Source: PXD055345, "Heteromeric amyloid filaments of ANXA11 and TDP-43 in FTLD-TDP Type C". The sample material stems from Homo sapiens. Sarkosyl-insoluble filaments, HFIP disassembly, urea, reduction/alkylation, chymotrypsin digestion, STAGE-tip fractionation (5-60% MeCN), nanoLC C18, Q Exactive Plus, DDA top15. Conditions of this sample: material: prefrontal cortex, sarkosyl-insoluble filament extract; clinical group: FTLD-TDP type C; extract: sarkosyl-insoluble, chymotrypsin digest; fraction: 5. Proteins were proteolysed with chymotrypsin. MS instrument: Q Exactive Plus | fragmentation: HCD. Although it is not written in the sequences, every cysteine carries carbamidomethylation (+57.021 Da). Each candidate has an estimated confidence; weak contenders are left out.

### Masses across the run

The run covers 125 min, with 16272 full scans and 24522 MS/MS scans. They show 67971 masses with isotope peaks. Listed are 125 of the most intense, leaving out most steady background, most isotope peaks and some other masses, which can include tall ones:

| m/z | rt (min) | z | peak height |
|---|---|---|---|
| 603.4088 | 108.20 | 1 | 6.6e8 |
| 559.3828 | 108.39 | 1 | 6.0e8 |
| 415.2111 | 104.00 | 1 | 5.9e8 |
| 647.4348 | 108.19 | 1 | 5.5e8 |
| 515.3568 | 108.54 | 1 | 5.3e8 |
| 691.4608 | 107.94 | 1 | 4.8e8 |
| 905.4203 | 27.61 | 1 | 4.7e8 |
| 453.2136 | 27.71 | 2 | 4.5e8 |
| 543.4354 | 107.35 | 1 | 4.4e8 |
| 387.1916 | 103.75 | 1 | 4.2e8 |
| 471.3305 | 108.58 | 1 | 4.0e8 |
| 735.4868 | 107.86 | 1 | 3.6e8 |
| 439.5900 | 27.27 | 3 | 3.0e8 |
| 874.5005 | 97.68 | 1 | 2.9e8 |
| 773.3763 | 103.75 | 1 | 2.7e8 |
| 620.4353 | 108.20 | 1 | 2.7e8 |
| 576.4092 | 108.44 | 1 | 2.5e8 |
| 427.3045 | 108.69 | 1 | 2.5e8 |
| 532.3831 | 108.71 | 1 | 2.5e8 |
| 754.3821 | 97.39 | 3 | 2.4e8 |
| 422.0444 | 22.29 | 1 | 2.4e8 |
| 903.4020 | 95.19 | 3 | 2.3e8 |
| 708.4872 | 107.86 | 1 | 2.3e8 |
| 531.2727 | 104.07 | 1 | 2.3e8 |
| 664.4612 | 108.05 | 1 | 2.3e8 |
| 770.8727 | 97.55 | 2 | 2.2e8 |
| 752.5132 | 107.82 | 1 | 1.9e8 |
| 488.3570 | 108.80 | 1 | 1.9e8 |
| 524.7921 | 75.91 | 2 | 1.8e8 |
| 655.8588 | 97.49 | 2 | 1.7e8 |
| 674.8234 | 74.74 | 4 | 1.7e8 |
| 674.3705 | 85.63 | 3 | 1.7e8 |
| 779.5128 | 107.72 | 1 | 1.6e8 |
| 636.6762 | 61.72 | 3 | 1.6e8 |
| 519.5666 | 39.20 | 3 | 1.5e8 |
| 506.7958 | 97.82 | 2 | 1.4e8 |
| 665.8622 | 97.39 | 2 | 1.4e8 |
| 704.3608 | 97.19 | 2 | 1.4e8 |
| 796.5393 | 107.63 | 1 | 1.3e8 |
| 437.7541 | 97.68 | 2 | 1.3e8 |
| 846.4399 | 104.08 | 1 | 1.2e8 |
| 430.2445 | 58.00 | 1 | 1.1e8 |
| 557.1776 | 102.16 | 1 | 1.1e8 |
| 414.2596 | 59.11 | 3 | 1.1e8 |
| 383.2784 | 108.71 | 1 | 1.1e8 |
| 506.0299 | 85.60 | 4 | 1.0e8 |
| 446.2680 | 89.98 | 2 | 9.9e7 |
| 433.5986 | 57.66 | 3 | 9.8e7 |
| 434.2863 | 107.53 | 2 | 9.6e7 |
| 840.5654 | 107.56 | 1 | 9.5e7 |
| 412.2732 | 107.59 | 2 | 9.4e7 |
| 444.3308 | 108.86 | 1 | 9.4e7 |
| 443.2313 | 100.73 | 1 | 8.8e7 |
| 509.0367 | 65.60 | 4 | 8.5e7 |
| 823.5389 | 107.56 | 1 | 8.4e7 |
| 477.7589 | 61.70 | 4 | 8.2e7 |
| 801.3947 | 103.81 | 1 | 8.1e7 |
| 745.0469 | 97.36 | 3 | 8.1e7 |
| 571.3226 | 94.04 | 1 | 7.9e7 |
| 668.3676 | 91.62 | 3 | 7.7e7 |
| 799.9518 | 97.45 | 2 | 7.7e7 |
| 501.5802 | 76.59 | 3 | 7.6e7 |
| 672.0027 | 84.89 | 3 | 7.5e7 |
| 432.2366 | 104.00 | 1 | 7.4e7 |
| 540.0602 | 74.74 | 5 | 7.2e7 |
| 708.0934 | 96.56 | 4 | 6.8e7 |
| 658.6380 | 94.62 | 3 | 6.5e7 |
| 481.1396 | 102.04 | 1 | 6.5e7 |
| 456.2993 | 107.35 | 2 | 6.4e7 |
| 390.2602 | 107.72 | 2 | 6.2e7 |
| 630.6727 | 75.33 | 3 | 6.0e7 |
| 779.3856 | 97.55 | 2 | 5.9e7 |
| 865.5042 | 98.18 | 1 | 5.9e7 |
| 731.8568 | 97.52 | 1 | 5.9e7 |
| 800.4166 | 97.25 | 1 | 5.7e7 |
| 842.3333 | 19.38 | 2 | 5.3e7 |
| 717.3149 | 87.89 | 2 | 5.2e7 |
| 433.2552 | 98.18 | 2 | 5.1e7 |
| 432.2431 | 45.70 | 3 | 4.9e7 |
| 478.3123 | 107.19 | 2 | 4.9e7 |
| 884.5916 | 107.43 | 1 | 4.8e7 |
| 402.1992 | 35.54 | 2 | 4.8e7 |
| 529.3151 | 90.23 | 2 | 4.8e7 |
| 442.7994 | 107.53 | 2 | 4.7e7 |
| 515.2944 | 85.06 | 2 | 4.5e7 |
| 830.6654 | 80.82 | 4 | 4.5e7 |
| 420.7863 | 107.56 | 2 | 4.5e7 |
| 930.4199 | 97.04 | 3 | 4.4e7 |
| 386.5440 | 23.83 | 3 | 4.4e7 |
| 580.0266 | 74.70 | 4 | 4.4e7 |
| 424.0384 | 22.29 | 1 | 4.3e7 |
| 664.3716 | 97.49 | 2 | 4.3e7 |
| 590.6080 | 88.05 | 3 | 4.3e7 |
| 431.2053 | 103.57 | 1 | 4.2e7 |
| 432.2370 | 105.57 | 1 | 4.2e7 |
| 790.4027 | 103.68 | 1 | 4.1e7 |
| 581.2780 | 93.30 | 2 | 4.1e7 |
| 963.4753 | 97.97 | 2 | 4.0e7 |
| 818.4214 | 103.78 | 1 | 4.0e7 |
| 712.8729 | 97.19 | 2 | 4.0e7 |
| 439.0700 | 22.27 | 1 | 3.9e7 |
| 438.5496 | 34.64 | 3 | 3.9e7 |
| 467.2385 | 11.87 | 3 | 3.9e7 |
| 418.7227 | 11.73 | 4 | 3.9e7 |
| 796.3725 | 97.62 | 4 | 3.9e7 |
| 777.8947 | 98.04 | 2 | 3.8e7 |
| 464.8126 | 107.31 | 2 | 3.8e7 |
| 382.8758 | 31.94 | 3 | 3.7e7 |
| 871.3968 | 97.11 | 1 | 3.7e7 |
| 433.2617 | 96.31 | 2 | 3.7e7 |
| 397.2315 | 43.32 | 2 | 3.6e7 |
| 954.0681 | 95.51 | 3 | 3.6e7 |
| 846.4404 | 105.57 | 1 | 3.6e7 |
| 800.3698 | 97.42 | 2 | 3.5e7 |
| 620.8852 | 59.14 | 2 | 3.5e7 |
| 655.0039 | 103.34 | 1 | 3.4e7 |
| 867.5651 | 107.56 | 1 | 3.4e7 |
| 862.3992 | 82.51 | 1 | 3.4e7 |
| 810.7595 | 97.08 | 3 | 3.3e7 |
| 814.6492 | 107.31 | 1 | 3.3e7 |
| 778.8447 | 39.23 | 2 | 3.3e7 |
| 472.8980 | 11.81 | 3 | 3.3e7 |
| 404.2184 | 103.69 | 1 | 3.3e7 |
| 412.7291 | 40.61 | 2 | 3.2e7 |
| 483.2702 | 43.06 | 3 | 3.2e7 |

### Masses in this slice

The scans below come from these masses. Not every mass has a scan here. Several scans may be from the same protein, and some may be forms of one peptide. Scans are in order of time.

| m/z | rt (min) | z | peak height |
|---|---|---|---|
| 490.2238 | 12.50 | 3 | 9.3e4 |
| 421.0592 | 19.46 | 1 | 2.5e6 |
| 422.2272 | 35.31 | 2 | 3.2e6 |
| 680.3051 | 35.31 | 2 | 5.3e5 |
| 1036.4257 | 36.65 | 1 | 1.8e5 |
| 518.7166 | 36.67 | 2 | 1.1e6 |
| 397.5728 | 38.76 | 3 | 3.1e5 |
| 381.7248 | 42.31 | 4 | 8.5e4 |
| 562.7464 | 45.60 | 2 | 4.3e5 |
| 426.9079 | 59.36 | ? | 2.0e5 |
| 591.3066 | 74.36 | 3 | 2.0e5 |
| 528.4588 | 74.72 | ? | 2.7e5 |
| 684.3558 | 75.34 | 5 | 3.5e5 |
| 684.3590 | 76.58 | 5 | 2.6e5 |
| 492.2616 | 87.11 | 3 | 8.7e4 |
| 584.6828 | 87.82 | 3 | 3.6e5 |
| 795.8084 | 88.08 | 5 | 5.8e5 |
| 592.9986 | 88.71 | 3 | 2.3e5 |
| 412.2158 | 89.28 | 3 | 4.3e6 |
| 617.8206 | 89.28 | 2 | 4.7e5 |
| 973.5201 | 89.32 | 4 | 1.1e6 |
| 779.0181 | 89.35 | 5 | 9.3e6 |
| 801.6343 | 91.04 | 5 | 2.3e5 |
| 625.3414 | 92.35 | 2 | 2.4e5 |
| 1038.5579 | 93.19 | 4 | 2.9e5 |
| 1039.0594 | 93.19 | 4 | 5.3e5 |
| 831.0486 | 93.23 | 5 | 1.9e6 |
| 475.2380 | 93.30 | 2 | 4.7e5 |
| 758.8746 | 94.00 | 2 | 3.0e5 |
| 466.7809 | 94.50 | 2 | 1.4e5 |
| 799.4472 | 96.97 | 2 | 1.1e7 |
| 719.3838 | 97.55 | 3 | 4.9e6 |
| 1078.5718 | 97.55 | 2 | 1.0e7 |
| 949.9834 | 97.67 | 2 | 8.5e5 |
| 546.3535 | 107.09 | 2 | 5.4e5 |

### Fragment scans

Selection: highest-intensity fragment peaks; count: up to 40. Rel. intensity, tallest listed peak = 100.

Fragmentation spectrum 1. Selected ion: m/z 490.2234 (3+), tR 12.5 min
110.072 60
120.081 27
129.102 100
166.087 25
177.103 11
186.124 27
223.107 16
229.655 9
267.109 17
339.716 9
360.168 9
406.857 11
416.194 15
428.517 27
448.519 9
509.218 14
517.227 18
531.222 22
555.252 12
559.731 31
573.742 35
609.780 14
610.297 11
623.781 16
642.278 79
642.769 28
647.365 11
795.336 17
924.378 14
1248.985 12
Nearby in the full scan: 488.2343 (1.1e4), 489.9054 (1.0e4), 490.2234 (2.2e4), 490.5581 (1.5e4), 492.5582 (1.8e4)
Ion assignments: imm. H at 110.072, imm. F at 120.081, y1 at 166.087, b2 at 186.124, y2 at 223.107, internal-HE at 267.109, y3 at 360.168, y10+++ at 428.517, y8++ at 509.218, b9++ at 555.252, y9++ at 573.742, b10++ at 623.781, y10++ at 642.278
Call: GKHEERQDEHGF, 0.99
Protein: Alpha-crystallin B chain (CRYAB, P02511)

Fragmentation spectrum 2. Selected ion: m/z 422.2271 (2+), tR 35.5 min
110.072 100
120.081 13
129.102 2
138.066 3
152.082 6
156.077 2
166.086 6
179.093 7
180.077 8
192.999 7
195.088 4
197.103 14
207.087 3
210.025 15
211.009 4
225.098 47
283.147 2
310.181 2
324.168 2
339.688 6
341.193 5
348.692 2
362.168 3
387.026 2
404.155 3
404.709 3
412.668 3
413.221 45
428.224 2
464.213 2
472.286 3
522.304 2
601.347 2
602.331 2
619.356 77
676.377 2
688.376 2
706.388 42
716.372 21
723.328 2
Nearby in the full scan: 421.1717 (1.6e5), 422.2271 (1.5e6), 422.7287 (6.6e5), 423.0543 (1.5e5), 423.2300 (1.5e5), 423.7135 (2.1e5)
Ion assignments: imm. H at 110.072, imm. F at 120.081, y1 at 166.086, a2 at 197.103, b2-H2O at 207.087, b2 at 225.098, b5++ at 283.147, y5++ at 310.181, b6++ at 339.688, internal-PSR at 341.193, p-H2O++ at 413.221, internal-SPSR at 428.224, y4 at 522.304, y5-H2O at 601.347, y5-NH3 at 602.331, y5 at 619.356, y6-H2O at 688.376, y6 at 706.388
Call: HSPSRLF, 0.99
Protein: Alpha-crystallin B chain (CRYAB, P02511)

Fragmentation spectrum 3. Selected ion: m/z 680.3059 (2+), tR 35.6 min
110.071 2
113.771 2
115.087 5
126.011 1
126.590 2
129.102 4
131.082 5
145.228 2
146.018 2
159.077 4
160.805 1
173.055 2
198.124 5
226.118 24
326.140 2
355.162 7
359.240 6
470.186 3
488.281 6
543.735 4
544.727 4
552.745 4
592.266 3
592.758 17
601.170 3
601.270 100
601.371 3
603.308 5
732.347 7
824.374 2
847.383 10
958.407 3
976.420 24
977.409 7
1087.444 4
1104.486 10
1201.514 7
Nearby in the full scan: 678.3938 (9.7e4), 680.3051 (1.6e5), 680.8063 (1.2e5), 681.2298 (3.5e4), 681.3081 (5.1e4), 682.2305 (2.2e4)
Ion assignments: a2 at 131.082, b2 at 159.077, internal-PQ-CO at 198.124, internal-PQ at 226.118, internal-PQE at 355.162, y3 at 359.240, internal-PQED at 470.186, y4 at 488.281, y9-H2O++ at 543.735, y9++ at 552.745, y10-H2O++ at 592.266, y10-NH3++ at 592.758, y10++ at 601.270, y5 at 603.308, y6 at 732.347, y7 at 847.383, y8-H2O at 958.407, y8 at 976.420, y9-NH3 at 1087.444, y9 at 1104.486, y10 at 1201.514
Call: SAPQEDEDEARL, 0.99
Protein: Microtubule-associated serine/threonine-protein kinase 1 (MAST1, Q9Y2H9)

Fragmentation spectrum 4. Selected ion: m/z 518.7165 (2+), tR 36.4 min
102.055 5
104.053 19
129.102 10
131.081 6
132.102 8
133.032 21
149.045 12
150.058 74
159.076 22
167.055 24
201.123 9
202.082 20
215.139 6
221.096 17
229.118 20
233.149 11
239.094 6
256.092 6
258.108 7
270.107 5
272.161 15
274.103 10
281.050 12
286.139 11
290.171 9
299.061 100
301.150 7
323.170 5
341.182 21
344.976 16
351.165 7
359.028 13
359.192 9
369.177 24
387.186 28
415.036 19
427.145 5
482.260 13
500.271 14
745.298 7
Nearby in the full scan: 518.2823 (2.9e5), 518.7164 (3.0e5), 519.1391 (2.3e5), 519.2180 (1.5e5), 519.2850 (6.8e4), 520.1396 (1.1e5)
Ion assignments: imm. E at 102.055, imm. M at 104.053, y1 at 150.058, b2 at 202.082, y2 at 221.096, internal-ADA at 258.108, b3 at 301.150, b7 at 745.298
Call: SNVEEADAAM, 0.99
Protein: Heterogeneous nuclear ribonucleoprotein A0 (HNRNPA0, Q13151)

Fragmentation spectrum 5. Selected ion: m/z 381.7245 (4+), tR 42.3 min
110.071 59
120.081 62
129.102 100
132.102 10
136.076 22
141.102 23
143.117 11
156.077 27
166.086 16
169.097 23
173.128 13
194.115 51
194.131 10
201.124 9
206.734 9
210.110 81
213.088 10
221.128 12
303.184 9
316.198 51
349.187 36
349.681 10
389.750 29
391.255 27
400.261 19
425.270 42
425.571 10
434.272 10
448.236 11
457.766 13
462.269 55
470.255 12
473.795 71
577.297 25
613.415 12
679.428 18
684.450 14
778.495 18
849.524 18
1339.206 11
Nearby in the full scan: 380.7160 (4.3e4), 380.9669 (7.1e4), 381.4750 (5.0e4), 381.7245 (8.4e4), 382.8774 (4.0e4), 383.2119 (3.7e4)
Ion assignments: imm. F at 120.081, imm. Y at 136.076, y1 at 166.086, b2-NH3 at 169.097, internal-VT-CO at 173.128, internal-VT at 201.124, internal-DP at 213.088, y8+++ at 316.198, b3 at 349.187, y6++ at 389.750, y7++ at 425.270, b4 at 462.269, y8++ at 473.795, b5 at 577.297, y5 at 679.428, y6 at 778.495, y7 at 849.524
Call: KGYLDPAVTRKKF with an M+1 precursor, 0.99
Protein: Formin-like protein 2 (FMNL2, Q96PY5)

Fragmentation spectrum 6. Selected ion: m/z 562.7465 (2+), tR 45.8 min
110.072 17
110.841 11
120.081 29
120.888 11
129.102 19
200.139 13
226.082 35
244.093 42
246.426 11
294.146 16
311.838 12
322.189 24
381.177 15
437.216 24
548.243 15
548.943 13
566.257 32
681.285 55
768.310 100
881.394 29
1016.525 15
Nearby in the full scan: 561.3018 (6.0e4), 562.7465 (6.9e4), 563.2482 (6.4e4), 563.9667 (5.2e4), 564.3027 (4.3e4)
Ion assignments: imm. F at 120.081, b2-H2O at 226.082, b2 at 244.093, y2 at 322.189, y3 at 437.216, y4-H2O at 548.243, y4 at 566.257, y5 at 681.285, y6 at 768.310, y7 at 881.394
Call: ENLSDEDRF, 0.99
Protein: Formin-like protein 2 (FMNL2, Q96PY5)

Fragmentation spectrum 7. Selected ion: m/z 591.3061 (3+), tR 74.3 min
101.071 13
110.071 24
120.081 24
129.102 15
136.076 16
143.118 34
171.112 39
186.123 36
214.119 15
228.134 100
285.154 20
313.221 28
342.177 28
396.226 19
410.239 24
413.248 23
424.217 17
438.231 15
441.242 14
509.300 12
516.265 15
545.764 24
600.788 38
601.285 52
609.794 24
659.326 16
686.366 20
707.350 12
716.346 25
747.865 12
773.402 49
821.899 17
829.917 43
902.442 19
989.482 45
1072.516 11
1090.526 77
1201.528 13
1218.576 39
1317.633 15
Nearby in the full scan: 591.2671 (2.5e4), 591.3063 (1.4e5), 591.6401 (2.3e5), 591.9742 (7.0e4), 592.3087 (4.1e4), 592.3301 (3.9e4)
Ion assignments: imm. Q at 101.071, imm. H at 110.071, imm. F at 120.081, a2 at 143.118, b2 at 171.112, internal-NV-CO at 186.123, internal-NV at 214.119, b3 at 228.134, internal-GLN at 285.154, internal-NVQ at 342.177, b5-NH3 at 438.231, y4 at 516.265, y10++ at 545.764, y11-H2O++ at 600.788, y11-NH3++ at 601.285, y11++ at 609.794, y12++ at 659.326, y6 at 686.366, y13-H2O++ at 707.350, y13++ at 716.346, y7 at 773.402, y16++ at 829.917, y8 at 902.442, y9 at 989.482, y10-H2O at 1072.516, y10 at 1090.526, y11 at 1218.576, y12 at 1317.633
Call: IGGLNVQTSESGLRGHF, 0.99
Protein: Heterogeneous nuclear ribonucleoprotein A0 (HNRNPA0, Q13151)

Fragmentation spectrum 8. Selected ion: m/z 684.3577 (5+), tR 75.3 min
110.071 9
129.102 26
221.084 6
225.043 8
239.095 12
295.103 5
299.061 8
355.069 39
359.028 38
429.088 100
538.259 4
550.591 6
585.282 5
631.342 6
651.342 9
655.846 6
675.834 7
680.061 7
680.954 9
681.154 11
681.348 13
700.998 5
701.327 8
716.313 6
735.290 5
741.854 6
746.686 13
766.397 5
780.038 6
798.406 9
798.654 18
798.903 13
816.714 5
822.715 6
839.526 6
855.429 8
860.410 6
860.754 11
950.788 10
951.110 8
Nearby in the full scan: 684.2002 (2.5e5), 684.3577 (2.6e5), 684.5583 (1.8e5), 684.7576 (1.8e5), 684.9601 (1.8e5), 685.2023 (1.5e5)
Ion assignments: imm. H at 110.071, y4 at 538.259, y13+++ at 550.591, y5 at 651.342, p-NH3^5 at 680.954, p-NH3^5 iso1 at 681.154, p-NH3^5 iso2 at 681.348, y17+++ at 700.998, y17+++ iso1 at 701.327, y18+++ at 746.686, b20+++ at 766.397, y6 at 798.406, y20+++ at 822.715, b8 at 839.526, y7 at 855.429, y21+++ at 860.410, y24+++ at 950.788
Call: KVKVLGDVIEVHGKHEERQDEHGFISREF, 0.90
Protein: Alpha-crystallin B chain (CRYAB, P02511)

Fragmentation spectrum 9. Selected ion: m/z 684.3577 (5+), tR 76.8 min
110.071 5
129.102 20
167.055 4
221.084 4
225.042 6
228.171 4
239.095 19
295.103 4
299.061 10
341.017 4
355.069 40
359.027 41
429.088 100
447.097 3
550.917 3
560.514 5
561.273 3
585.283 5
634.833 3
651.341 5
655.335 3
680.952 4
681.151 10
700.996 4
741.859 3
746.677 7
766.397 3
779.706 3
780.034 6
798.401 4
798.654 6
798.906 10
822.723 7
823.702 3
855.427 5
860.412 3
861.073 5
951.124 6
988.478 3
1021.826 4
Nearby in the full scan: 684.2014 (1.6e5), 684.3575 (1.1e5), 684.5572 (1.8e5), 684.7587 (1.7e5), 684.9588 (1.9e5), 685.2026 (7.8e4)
Same precursor as scan 8, but 2 min later. Shared peaks include that scan's b20+++, y5, y6, y7, y17+++, y18+++, y20+++ and y21+++.
Ion assignments: imm. H at 110.071, b2 at 228.171, y9++ at 561.273, y5 at 651.341, p-NH3^5 at 680.952, p-NH3^5 iso1 at 681.151, y17+++ at 700.996, y18+++ at 746.677, b20+++ at 766.397, y19+++ at 779.706, y19+++ iso1 at 780.034, y6 at 798.401, y20+++ at 822.723, y7 at 855.427, y21+++ at 860.412, y25+++ at 988.478
Call: KVKVLGDVIEVHGKHEERQDEHGFISREF, 0.90
Protein: Alpha-crystallin B chain (CRYAB, P02511)

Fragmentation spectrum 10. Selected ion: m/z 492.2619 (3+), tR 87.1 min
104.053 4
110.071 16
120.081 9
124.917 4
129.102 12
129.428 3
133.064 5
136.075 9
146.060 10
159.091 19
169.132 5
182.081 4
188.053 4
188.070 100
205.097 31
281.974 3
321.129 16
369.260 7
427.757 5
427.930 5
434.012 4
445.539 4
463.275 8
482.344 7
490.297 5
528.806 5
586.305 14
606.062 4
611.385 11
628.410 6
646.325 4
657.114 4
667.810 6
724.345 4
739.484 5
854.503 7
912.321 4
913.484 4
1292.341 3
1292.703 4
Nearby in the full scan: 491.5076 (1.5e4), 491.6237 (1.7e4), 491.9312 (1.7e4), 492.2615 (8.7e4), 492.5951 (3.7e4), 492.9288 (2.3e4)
Ion assignments: imm. M at 104.053, imm. W at 159.091, y1 at 205.097, b3 at 369.260, b7++ at 427.757, b8++ at 463.275, b4 at 482.344, b10++ at 586.305, b5 at 611.385, b6 at 739.484, b7 at 854.503
Call: RIVLEKDAMDVW, 0.99
Protein: Fas apoptotic inhibitory molecule 1 (FAIM, Q9NVQ4)

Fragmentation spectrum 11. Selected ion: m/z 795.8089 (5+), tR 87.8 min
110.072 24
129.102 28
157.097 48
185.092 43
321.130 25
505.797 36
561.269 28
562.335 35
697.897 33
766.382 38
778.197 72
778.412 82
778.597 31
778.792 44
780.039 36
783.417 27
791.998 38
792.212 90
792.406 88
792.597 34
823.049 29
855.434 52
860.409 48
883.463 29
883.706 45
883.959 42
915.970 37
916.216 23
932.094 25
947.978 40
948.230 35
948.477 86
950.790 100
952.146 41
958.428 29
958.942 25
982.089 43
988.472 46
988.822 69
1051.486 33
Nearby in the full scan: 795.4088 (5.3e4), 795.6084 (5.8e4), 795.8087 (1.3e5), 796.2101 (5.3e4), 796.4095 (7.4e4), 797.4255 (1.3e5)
Ion assignments: imm. H at 110.072, a2 at 157.097, b2 at 185.092, b9++ at 505.797, y9++ at 561.269, b10++ at 562.335, b13++ at 697.897, b7-NH3 at 766.382, b7 at 783.417, p-NH3^5 at 791.998, y7 at 855.434, y21+++ at 860.409, y24+++ at 950.790, y15++ at 958.428, y25+++ at 988.472
Call: SPEELKVKVLGDVIEVHGKHEERQDEHGFISREF with an M+2 precursor, 0.60
Protein: Alpha-crystallin B chain (CRYAB, P02511), if the peptide is right

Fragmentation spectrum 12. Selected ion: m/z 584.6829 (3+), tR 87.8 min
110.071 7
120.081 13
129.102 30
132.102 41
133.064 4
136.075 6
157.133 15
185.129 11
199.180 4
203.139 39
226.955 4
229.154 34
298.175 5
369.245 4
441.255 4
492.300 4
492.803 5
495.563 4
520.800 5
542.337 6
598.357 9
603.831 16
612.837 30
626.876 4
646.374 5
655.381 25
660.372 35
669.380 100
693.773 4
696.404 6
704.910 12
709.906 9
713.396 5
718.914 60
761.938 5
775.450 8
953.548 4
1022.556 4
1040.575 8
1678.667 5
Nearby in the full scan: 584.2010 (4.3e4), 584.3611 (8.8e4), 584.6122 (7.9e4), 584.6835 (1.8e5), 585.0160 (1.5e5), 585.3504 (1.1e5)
Ion assignments: y1 at 132.102, y2-H2O at 185.129, y2 at 203.139, internal-PSI at 298.175, b9++ at 520.800, b5 at 598.357, b11-H2O++ at 603.831, b11++ at 612.837, b12-H2O++ at 660.372, b12++ at 669.380, b13-H2O++ at 709.906, b13++ at 718.914, b14++ at 775.450, b8 at 953.548, b9 at 1040.575
Call: VKELQRQASPSIVIAL, 0.99
Protein: Ras-related protein Rab-5B (RAB5B, P61020)

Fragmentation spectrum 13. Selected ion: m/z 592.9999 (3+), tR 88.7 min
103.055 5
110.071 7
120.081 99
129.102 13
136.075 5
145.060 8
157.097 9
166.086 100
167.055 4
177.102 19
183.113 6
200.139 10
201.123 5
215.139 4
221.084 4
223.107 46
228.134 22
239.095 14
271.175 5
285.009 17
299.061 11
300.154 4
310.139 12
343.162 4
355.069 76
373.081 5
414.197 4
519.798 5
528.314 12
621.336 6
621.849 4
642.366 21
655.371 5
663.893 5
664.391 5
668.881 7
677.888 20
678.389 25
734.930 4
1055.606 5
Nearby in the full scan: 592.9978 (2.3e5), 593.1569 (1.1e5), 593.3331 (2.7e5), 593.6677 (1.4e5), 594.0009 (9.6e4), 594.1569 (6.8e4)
Ion assignments: imm. F at 120.081, a2 at 129.102, internal-SG at 145.060, b2 at 157.097, y1 at 166.086, internal-IS-H2O at 183.113, a3 at 200.139, internal-IS at 201.123, internal-TI at 215.139, y2 at 223.107, b3 at 228.134, internal-AAK at 271.175, internal-IDA at 300.154, y3 at 310.139, internal-NID at 343.162, internal-NIDA at 414.197, b11-NH3++ at 519.798, b6 at 528.314, b13++ at 642.366, b14-H2O++ at 668.881, b14++ at 677.888, b14++ iso1 at 678.389
Call: VGAAKTKATINIDAISGF, 0.99
Protein: Fas apoptotic inhibitory molecule 1 (FAIM, Q9NVQ4)

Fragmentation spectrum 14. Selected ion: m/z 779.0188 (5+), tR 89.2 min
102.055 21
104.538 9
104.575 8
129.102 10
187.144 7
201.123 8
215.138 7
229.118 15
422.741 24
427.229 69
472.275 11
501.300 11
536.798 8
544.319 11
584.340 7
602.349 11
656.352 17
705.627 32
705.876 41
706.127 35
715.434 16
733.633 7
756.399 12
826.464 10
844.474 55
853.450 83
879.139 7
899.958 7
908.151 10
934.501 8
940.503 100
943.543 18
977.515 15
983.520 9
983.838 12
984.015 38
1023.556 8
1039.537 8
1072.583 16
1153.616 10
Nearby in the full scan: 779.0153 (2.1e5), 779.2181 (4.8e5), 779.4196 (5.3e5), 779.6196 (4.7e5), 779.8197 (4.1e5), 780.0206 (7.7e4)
Ion assignments: imm. E at 102.055, internal-TI-CO at 187.144, internal-EV-CO at 201.123, internal-TI at 215.138, internal-EV at 229.118, b8++ at 422.741, y7++ at 427.229, b9++ at 472.275, b5 at 501.300, b10++ at 536.798, y4 at 544.319, b6-H2O at 584.340, b6 at 602.349, b7 at 715.434, y6 at 756.399, b8-H2O at 826.464, b8 at 844.474, y7 at 853.450, y23+++ at 879.139, y24+++ at 908.151, y25+++ at 940.503, b9 at 943.543, y26+++ at 983.520, y9 at 1023.556, b10 at 1072.583, y20++ at 1153.616
Call: TGKTITLEVEPSDTIENVKAKIQDKEGIPPDQQRL, 0.90
Protein: Ubiquitin-ribosomal protein eS31 fusion protein (RPS27A, P62979) (or a close relative)

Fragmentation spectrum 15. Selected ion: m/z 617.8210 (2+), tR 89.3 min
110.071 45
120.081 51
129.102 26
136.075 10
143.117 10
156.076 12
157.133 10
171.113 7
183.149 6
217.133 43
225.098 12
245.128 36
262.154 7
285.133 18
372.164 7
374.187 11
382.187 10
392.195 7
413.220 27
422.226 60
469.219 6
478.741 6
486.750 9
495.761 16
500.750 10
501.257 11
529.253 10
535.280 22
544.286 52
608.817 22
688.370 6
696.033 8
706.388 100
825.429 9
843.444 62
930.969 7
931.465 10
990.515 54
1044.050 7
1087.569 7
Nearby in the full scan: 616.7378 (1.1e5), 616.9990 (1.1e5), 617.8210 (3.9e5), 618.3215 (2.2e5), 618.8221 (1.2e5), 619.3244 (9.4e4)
Compared with scan 2, the neutral mass is about 391.19 Da heavier. The peaks in common include that scan's y6. Moved by the same mass, divided by the ion's charge: that scan's b5++ to 478.741 (b8++ here), b6++ to 535.280 (b9++ here).
Ion assignments: imm. H at 110.071, imm. F at 120.081, a2 at 217.133, internal-HS at 225.098, b2 at 245.128, internal-FH at 285.133, internal-FHS at 372.164, b3-H2O at 374.187, internal-PFH at 382.187, b3 at 392.195, y7-H2O++ at 413.220, y7++ at 422.226, internal-PFHS at 469.219, b8++ at 478.741, y8-H2O++ at 486.750, y8++ at 495.761, a4 at 501.257, b4 at 529.253, b9++ at 535.280, y9++ at 544.286, p-H2O++ at 608.817, y6-H2O at 688.370, y6 at 706.388, y7-H2O at 825.429, y7 at 843.444, y8 at 990.515, y9 at 1087.569
Call: FPFHSPSRLF, 0.98
Protein: Alpha-crystallin B chain (CRYAB, P02511)

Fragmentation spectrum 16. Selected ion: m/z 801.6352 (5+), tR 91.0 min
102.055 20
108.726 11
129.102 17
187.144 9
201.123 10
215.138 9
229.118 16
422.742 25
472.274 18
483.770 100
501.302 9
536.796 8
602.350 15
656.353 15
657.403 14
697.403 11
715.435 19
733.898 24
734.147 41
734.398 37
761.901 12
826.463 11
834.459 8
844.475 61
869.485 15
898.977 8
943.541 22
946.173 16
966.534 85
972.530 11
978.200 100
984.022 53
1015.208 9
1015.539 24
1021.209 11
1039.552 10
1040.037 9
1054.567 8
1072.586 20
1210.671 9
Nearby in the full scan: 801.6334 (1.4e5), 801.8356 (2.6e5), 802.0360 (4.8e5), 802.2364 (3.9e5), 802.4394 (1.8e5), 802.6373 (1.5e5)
Compared with scan 14, the neutral mass is about 113.08 Da heavier. Recurring here: that scan's b6, b7, b8, b8++, b9, b9++, b10 and b10++. Moved by the same mass, divided by the ion's charge: scan 14's y4 to 657.403 (y5 here), y6 to 869.485 (y7 here), y7 to 966.534 (y8 here), y7++ to 483.770 (y8++ here), y25+++ to 978.200 (y26+++ here).
Ion assignments: imm. E at 102.055, internal-TI-CO at 187.144, internal-EV-CO at 201.123, internal-TI at 215.138, internal-EV at 229.118, b8++ at 422.742, b9++ at 472.274, y8++ at 483.770, b5 at 501.302, b10++ at 536.796, b6 at 602.350, y5 at 657.403, b7 at 715.435, b8-H2O at 826.463, b8 at 844.475, y7 at 869.485, b9 at 943.541, y8 at 966.534, y26+++ at 978.200, y27+++ at 1021.209, b10-H2O at 1054.567, b10 at 1072.586
Call: TGKTITLEVEPSDTIENVKAKIQDKEGIPPDQQRLI, 0.90
Protein: Ubiquitin-ribosomal protein eS31 fusion protein (RPS27A, P62979) (or a close relative)

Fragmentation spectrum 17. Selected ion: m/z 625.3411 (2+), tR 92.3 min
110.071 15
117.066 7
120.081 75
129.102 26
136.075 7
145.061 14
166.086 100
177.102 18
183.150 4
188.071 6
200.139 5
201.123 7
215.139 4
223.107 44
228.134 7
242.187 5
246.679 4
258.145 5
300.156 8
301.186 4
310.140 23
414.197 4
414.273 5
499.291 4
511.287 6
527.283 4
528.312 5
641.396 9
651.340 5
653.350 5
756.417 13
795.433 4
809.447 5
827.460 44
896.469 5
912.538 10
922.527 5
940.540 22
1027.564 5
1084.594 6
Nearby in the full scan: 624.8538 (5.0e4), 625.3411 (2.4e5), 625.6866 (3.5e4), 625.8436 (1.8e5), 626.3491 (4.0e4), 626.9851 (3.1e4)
Relative to scan 13, the neutral mass is about 527.31 Da lighter. Recurring here: that scan's y1, y2 and y3.
Ion assignments: internal-SG-CO at 117.066, imm. F at 120.081, internal-SG at 145.061, y1 at 166.086, b2 at 200.139, internal-IS at 201.123, internal-TI at 215.139, y2 at 223.107, internal-IN at 228.134, internal-ISG at 258.145, internal-IDA at 300.156, b3 at 301.186, y3 at 310.140, internal-NIDA at 414.197, b4 at 414.273, b5-NH3 at 511.287, b5 at 528.312, b6 at 641.396, b7 at 756.417, b8-H2O at 809.447, b8 at 827.460, b9-H2O at 922.527, b9 at 940.540, b10 at 1027.564, b11 at 1084.594
Call: KATINIDAISGF, 0.99
Protein: Fas apoptotic inhibitory molecule 1 (FAIM, Q9NVQ4)

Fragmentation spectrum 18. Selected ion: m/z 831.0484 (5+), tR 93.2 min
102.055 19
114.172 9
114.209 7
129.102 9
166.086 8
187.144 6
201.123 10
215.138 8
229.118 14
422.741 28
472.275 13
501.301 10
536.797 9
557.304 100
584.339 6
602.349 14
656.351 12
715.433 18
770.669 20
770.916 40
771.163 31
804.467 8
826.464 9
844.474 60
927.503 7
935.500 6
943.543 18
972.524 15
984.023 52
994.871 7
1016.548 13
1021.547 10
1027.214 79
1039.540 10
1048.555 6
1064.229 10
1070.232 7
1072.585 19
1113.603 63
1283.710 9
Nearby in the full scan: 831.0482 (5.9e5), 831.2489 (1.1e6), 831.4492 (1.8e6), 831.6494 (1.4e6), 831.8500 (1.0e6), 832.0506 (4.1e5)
Compared with scan 16, the neutral mass is about 147.07 Da heavier. The peaks in common include that scan's b6, b7, b8, b8++, b9, b9++, b10 and b10++. Moved by the same mass, divided by the ion's charge: scan 16's y5 to 804.467 (y6 here), y7 to 1016.548 (y8 here), y8 to 1113.603 (y9 here), y8++ to 557.304 (y9++ here), y26+++ to 1027.214 (y27+++ here).
Ion assignments: imm. E at 102.055, y1 at 166.086, internal-TI-CO at 187.144, internal-EV-CO at 201.123, internal-TI at 215.138, internal-EV at 229.118, b8++ at 422.741, b9++ at 472.275, b5 at 501.301, b10++ at 536.797, y9++ at 557.304, b6-H2O at 584.339, b6 at 602.349, b7 at 715.433, y6 at 804.467, b8-H2O at 826.464, b8 at 844.474, b9 at 943.543, y26+++ at 994.871, y8 at 1016.548, y27+++ at 1027.214, y28+++ at 1070.232, b10 at 1072.585, y9 at 1113.603, y11 at 1283.710
Call: TGKTITLEVEPSDTIENVKAKIQDKEGIPPDQQRLIF, 0.90
Protein: Ubiquitin-ribosomal protein eS31 fusion protein (RPS27A, P62979) (or a close relative)

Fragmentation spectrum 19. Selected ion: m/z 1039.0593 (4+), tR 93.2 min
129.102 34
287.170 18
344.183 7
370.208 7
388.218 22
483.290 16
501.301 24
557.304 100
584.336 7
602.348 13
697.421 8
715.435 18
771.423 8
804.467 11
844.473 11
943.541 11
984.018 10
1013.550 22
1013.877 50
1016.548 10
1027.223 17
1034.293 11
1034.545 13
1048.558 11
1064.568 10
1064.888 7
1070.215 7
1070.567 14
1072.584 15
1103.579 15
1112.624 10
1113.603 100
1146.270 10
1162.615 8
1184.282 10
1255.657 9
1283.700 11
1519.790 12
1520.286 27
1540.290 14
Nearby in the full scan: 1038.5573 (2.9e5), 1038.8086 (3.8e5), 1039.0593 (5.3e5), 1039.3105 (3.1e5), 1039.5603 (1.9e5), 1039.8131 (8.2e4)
Ion assignments: b3 at 287.170, internal-TLE at 344.183, b4-H2O at 370.208, b4 at 388.218, b5-H2O at 483.290, b5 at 501.301, y9++ at 557.304, b6-H2O at 584.336, b6 at 602.348, b7-H2O at 697.421, b7 at 715.435, y6 at 804.467, b8 at 844.473, b9 at 943.541, b28+++ at 1013.550, b28+++ iso1 at 1013.877, y8 at 1016.548, y27+++ at 1027.223, p-NH3++++ at 1034.293, p-NH3++++ iso1 at 1034.545, y18++ at 1048.558, y28+++ at 1070.215, b10 at 1072.584, y19++ at 1112.624, y9 at 1113.603, y30+++ at 1146.270, y11 at 1283.700, b28++ at 1519.790, b28++ iso1 at 1520.286
Call: TGKTITLEVEPSDTIENVKAKIQDKEGIPPDQQRLIF with an M+2 precursor, 0.70 or TGKTITLEVEPSDTIEN[+0.9840]VKAKIQDKEGIPPDQQRLIF with an M+1 precursor, 0.20
Protein: Ubiquitin-ribosomal protein eS31 fusion protein (RPS27A, P62979) (or a close relative)

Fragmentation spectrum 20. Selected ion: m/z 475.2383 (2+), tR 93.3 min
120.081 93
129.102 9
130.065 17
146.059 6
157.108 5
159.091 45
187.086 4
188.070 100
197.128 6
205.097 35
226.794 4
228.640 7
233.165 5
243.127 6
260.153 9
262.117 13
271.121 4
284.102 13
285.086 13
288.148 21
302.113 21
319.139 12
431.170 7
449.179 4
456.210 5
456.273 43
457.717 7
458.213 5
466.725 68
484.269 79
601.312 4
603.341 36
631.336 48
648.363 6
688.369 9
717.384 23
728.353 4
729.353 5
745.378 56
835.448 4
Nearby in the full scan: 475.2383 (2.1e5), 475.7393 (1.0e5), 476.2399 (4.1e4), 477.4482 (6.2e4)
Ion assignments: imm. F at 120.081, imm. W at 159.091, y1-H2O at 187.086, internal-PV at 197.128, y1 at 205.097, a2 at 260.153, internal-FN at 262.117, b2-NH3 at 271.121, b2 at 288.148, y2-NH3 at 302.113, y2 at 319.139, y3-NH3 at 449.179, a4 at 456.273, p-NH3++ at 466.725, b4 at 484.269, a5 at 603.341, b5 at 631.336, a6 at 717.384, b6-NH3 at 728.353, b6 at 745.378
Call: RMPVFNW, 0.99
Protein: Formin-like protein 2 (FMNL2, Q96PY5)

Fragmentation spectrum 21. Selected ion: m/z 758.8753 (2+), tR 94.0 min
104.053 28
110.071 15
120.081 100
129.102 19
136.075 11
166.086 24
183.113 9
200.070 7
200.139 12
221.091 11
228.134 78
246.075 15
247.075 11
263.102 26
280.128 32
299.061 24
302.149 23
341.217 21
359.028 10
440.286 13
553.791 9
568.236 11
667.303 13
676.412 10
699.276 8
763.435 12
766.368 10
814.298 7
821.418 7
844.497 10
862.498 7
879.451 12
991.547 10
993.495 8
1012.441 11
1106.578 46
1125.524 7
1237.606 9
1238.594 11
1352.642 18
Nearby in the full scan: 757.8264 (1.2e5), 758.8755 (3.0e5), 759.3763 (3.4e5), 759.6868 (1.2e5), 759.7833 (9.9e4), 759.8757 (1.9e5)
Ion assignments: imm. M at 104.053, imm. H at 110.071, imm. F at 120.081, y1 at 166.086, a2 at 200.139, b2 at 228.134, internal-DM at 247.075, y2-NH3 at 263.102, y2 at 280.128, b3 at 341.217, b4 at 440.286, b10++ at 553.791, b6 at 676.412, b7 at 763.435, b8-H2O at 844.497, b8 at 862.498, b9 at 991.547, b10 at 1106.578, b11 at 1237.606
Call: INIVVHSVEDMNF, 0.99
Protein: Formin-like protein 2 (FMNL2, Q96PY5) (or a close relative)

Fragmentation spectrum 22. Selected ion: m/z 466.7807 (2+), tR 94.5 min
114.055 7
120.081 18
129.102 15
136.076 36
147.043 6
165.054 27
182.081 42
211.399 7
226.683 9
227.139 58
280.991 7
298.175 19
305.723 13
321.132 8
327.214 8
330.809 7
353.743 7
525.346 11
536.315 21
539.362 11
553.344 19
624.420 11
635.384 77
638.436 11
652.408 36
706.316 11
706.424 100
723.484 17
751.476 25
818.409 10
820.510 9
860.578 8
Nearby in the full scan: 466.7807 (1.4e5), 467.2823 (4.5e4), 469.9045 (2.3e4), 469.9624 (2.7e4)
Ion assignments: b1 at 114.055, imm. Y at 136.076, y1 at 182.081, b2 at 227.139, b3 at 298.175, internal-AVR at 327.214, a5 at 525.346, y4 at 536.315, b5 at 553.344, a6 at 624.420, y5 at 635.384, b6 at 652.408, y6 at 706.424, a7 at 723.484, b7 at 751.476
Call: [+42.0106]-ALAVRVVY, 0.99
Protein: Selenoprotein W (SELENOW, P63302)

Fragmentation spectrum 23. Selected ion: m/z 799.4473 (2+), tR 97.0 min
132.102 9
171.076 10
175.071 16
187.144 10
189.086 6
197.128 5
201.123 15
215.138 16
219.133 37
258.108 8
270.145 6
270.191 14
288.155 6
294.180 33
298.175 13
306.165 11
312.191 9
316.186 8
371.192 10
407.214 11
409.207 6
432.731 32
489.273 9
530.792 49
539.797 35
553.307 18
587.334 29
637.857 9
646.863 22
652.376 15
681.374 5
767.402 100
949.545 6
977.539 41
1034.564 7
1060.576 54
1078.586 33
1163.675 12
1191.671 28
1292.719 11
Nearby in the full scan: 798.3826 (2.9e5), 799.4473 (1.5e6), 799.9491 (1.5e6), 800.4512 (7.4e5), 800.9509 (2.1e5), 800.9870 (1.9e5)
Ion assignments: y1 at 132.102, internal-TS-H2O at 171.076, internal-SS at 175.071, internal-LT-CO at 187.144, internal-TS at 189.086, internal-LT-H2O at 197.128, y2-H2O at 201.123, internal-LT at 215.138, y2 at 219.133, b2 at 270.191, y3-H2O at 288.155, internal-PLT-H2O at 294.180, internal-TIT-H2O at 298.175, y3 at 306.165, internal-PLT at 312.191, internal-TIT at 316.186, y4 at 407.214, b8++ at 432.731, b9++ at 489.273, b10-H2O++ at 530.792, b10++ at 539.797, b5 at 553.307, b11-H2O++ at 587.334, b12-H2O++ at 637.857, b12++ at 646.863, b6 at 652.376, b13-H2O++ at 681.374, b7 at 767.402, a9 at 949.545, b9 at 977.539, b10-H2O at 1060.576, b10 at 1078.586, a11 at 1163.675, b11 at 1191.671, b12 at 1292.719
Call: RIPADVDPLTITSSL, 0.90
Protein: Alpha-crystallin B chain (CRYAB, P02511)

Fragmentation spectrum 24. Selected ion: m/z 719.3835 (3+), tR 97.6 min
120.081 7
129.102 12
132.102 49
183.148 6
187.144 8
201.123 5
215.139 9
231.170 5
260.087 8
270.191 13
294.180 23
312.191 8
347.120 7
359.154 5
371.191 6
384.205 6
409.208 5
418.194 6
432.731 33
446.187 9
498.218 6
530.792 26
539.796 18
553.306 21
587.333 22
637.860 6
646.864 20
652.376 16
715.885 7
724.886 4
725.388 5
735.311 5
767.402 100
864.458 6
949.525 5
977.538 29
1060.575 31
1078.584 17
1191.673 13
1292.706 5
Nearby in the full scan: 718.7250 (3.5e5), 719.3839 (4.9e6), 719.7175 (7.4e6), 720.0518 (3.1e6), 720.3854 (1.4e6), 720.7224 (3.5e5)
Relative to scan 23, this peptide measures about 558.25 Da heavier. The peaks in common include that scan's b8++, b9, b10, b10++, b11, b12, b12++ and y1.
Ion assignments: y1 at 132.102, internal-LT-CO at 187.144, internal-SL at 201.123, internal-LT at 215.139, y2 at 231.170, internal-SDG at 260.087, b2 at 270.191, internal-PLT-H2O at 294.180, internal-PLT at 312.191, internal-SSDG at 347.120, internal-SDGV at 359.154, b7++ at 384.205, b8++ at 432.731, internal-PADVD at 498.218, b10-H2O++ at 530.792, b10++ at 539.796, b5 at 553.306, b11-H2O++ at 587.333, b12-H2O++ at 637.860, b12++ at 646.864, b6 at 652.376, b14-H2O++ at 724.886, b14-NH3++ at 725.388, b7 at 767.402, b8 at 864.458, b9 at 977.538, b10-H2O at 1060.575, b10 at 1078.584, b11 at 1191.673, b12 at 1292.706
Call: RIPADVDPLTITSSLSSDGVL, 0.99
Protein: Alpha-crystallin B chain (CRYAB, P02511)

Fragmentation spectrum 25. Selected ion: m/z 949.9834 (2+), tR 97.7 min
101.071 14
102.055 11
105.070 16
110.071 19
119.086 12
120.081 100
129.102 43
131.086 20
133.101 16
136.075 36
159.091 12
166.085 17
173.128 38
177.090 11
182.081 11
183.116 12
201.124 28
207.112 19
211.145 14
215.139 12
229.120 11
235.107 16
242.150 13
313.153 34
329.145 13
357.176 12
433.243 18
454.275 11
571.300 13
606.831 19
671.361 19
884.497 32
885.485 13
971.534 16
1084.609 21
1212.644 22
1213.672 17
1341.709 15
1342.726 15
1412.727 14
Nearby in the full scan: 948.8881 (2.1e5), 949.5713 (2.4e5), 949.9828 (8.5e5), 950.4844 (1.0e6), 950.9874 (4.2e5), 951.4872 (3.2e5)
Ion assignments: imm. Q at 101.071, imm. E at 102.055, imm. F at 120.081, y1 at 166.085, a2 at 173.128, b2-H2O at 183.116, b2 at 201.124, internal-SF-CO at 207.112, internal-LP at 211.145, internal-SF at 235.107, internal-LQ at 242.150, y2 at 313.153, internal-QEA at 329.145, b4 at 454.275, b11++ at 606.831, b12++ at 671.361, b8 at 884.497, b9 at 971.534, b10 at 1084.609, b12 at 1341.709, b13 at 1412.727
Call: SLPRFPSVSLQEASSFF, 0.99
Protein: Proline-rich protein 4 (PRR4, Q16378)

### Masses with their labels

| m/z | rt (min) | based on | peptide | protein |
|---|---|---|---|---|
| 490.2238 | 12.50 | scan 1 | GKHEERQDEHGF | CRYAB |
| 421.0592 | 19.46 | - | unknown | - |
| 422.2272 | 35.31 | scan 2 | HSPSRLF | CRYAB |
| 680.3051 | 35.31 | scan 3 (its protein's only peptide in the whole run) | SAPQEDEDEARL | MAST1 (rests on one peptide) |
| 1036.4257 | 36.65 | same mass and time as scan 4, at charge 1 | SNVEEADAAM | HNRNPA0 |
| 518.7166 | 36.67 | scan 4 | SNVEEADAAM | HNRNPA0 |
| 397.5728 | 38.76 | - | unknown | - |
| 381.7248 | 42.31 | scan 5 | KGYLDPAVTRKKF with an M+1 precursor | FMNL2 |
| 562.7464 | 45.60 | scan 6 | ENLSDEDRF | FMNL2 |
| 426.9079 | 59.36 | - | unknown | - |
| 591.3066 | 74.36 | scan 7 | IGGLNVQTSESGLRGHF | HNRNPA0 |
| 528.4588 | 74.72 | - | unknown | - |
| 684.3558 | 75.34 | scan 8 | KVKVLGDVIEVHGKHEERQDEHGFISREF | CRYAB |
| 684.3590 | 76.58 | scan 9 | KVKVLGDVIEVHGKHEERQDEHGFISREF | CRYAB |
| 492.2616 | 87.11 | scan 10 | RIVLEKDAMDVW | FAIM |
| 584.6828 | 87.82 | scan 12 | VKELQRQASPSIVIAL | RAB5B |
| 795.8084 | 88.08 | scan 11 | SPEELKVKVLGDVIEVHGKHEERQDEHGFISREF with an M+2 precursor (uncertain) | CRYAB, if the peptide is right |
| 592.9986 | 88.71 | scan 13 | VGAAKTKATINIDAISGF | FAIM |
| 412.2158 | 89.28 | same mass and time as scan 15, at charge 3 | FPFHSPSRLF | CRYAB |
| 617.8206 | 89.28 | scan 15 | FPFHSPSRLF | CRYAB |
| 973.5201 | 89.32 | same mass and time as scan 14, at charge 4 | TGKTITLEVEPSDTIENVKAKIQDKEGIPPDQQRL | RPS27A (or a close relative) |
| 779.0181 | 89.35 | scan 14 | TGKTITLEVEPSDTIENVKAKIQDKEGIPPDQQRL | RPS27A (or a close relative) |
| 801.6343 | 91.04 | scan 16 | TGKTITLEVEPSDTIENVKAKIQDKEGIPPDQQRLI | RPS27A (or a close relative) |
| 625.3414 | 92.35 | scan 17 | KATINIDAISGF | FAIM |
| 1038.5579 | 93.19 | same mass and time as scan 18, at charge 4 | TGKTITLEVEPSDTIENVKAKIQDKEGIPPDQQRLIF | RPS27A (or a close relative) |
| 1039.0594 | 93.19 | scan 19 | TGKTITLEVEPSDTIENVKAKIQDKEGIPPDQQRLIF with an M+2 precursor (uncertain) | RPS27A (or a close relative) |
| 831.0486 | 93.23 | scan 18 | TGKTITLEVEPSDTIENVKAKIQDKEGIPPDQQRLIF | RPS27A (or a close relative) |
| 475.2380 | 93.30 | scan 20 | RMPVFNW | FMNL2 |
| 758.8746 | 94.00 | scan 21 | INIVVHSVEDMNF | FMNL2 (or a close relative) |
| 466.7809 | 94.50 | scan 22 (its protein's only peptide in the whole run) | [+42.0106]-ALAVRVVY | SELENOW (rests on one peptide) |
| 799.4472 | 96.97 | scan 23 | RIPADVDPLTITSSL | CRYAB |
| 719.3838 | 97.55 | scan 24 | RIPADVDPLTITSSLSSDGVL | CRYAB |
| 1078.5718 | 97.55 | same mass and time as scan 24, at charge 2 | RIPADVDPLTITSSLSSDGVL | CRYAB |
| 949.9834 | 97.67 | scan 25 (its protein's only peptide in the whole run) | SLPRFPSVSLQEASSFF | PRR4 (rests on one peptide) |
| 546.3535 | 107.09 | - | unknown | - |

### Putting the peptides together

- Scans 1, 2, 8, 9, 15, 23 and 24: 6 peptides of Alpha-crystallin B chain (CRYAB, P02511). These scans cover residues 15-24, 90-118 and 123-143 of its 175 residues. Scan 11 may belong here too.
- Scans 4 and 7: 2 peptides of Heterogeneous nuclear ribonucleoprotein A0 (HNRNPA0, Q13151). These scans cover residues 11-27 and 56-65 of its 305 residues.
- Scans 5, 6, 20 and 21: 4 peptides of Formin-like protein 2 (FMNL2, Q96PY5). These scans cover residues 84-96, 324-336, 625-631 and 760-768 of its 1086 residues. 1 of the peptides could also come from a close relative.
- Scans 10, 13 and 17: 3 peptides of Fas apoptotic inhibitory molecule 1 (FAIM, Q9NVQ4). These scans cover residues 56-73 and 110-121 of its 179 residues.
- Scans 14, 16, 18 and 19: 3 peptides of Ubiquitin-ribosomal protein eS31 fusion protein (RPS27A, P62979). These scans cover residues 9-45 of its 156 residues. Each could also come from a close relative.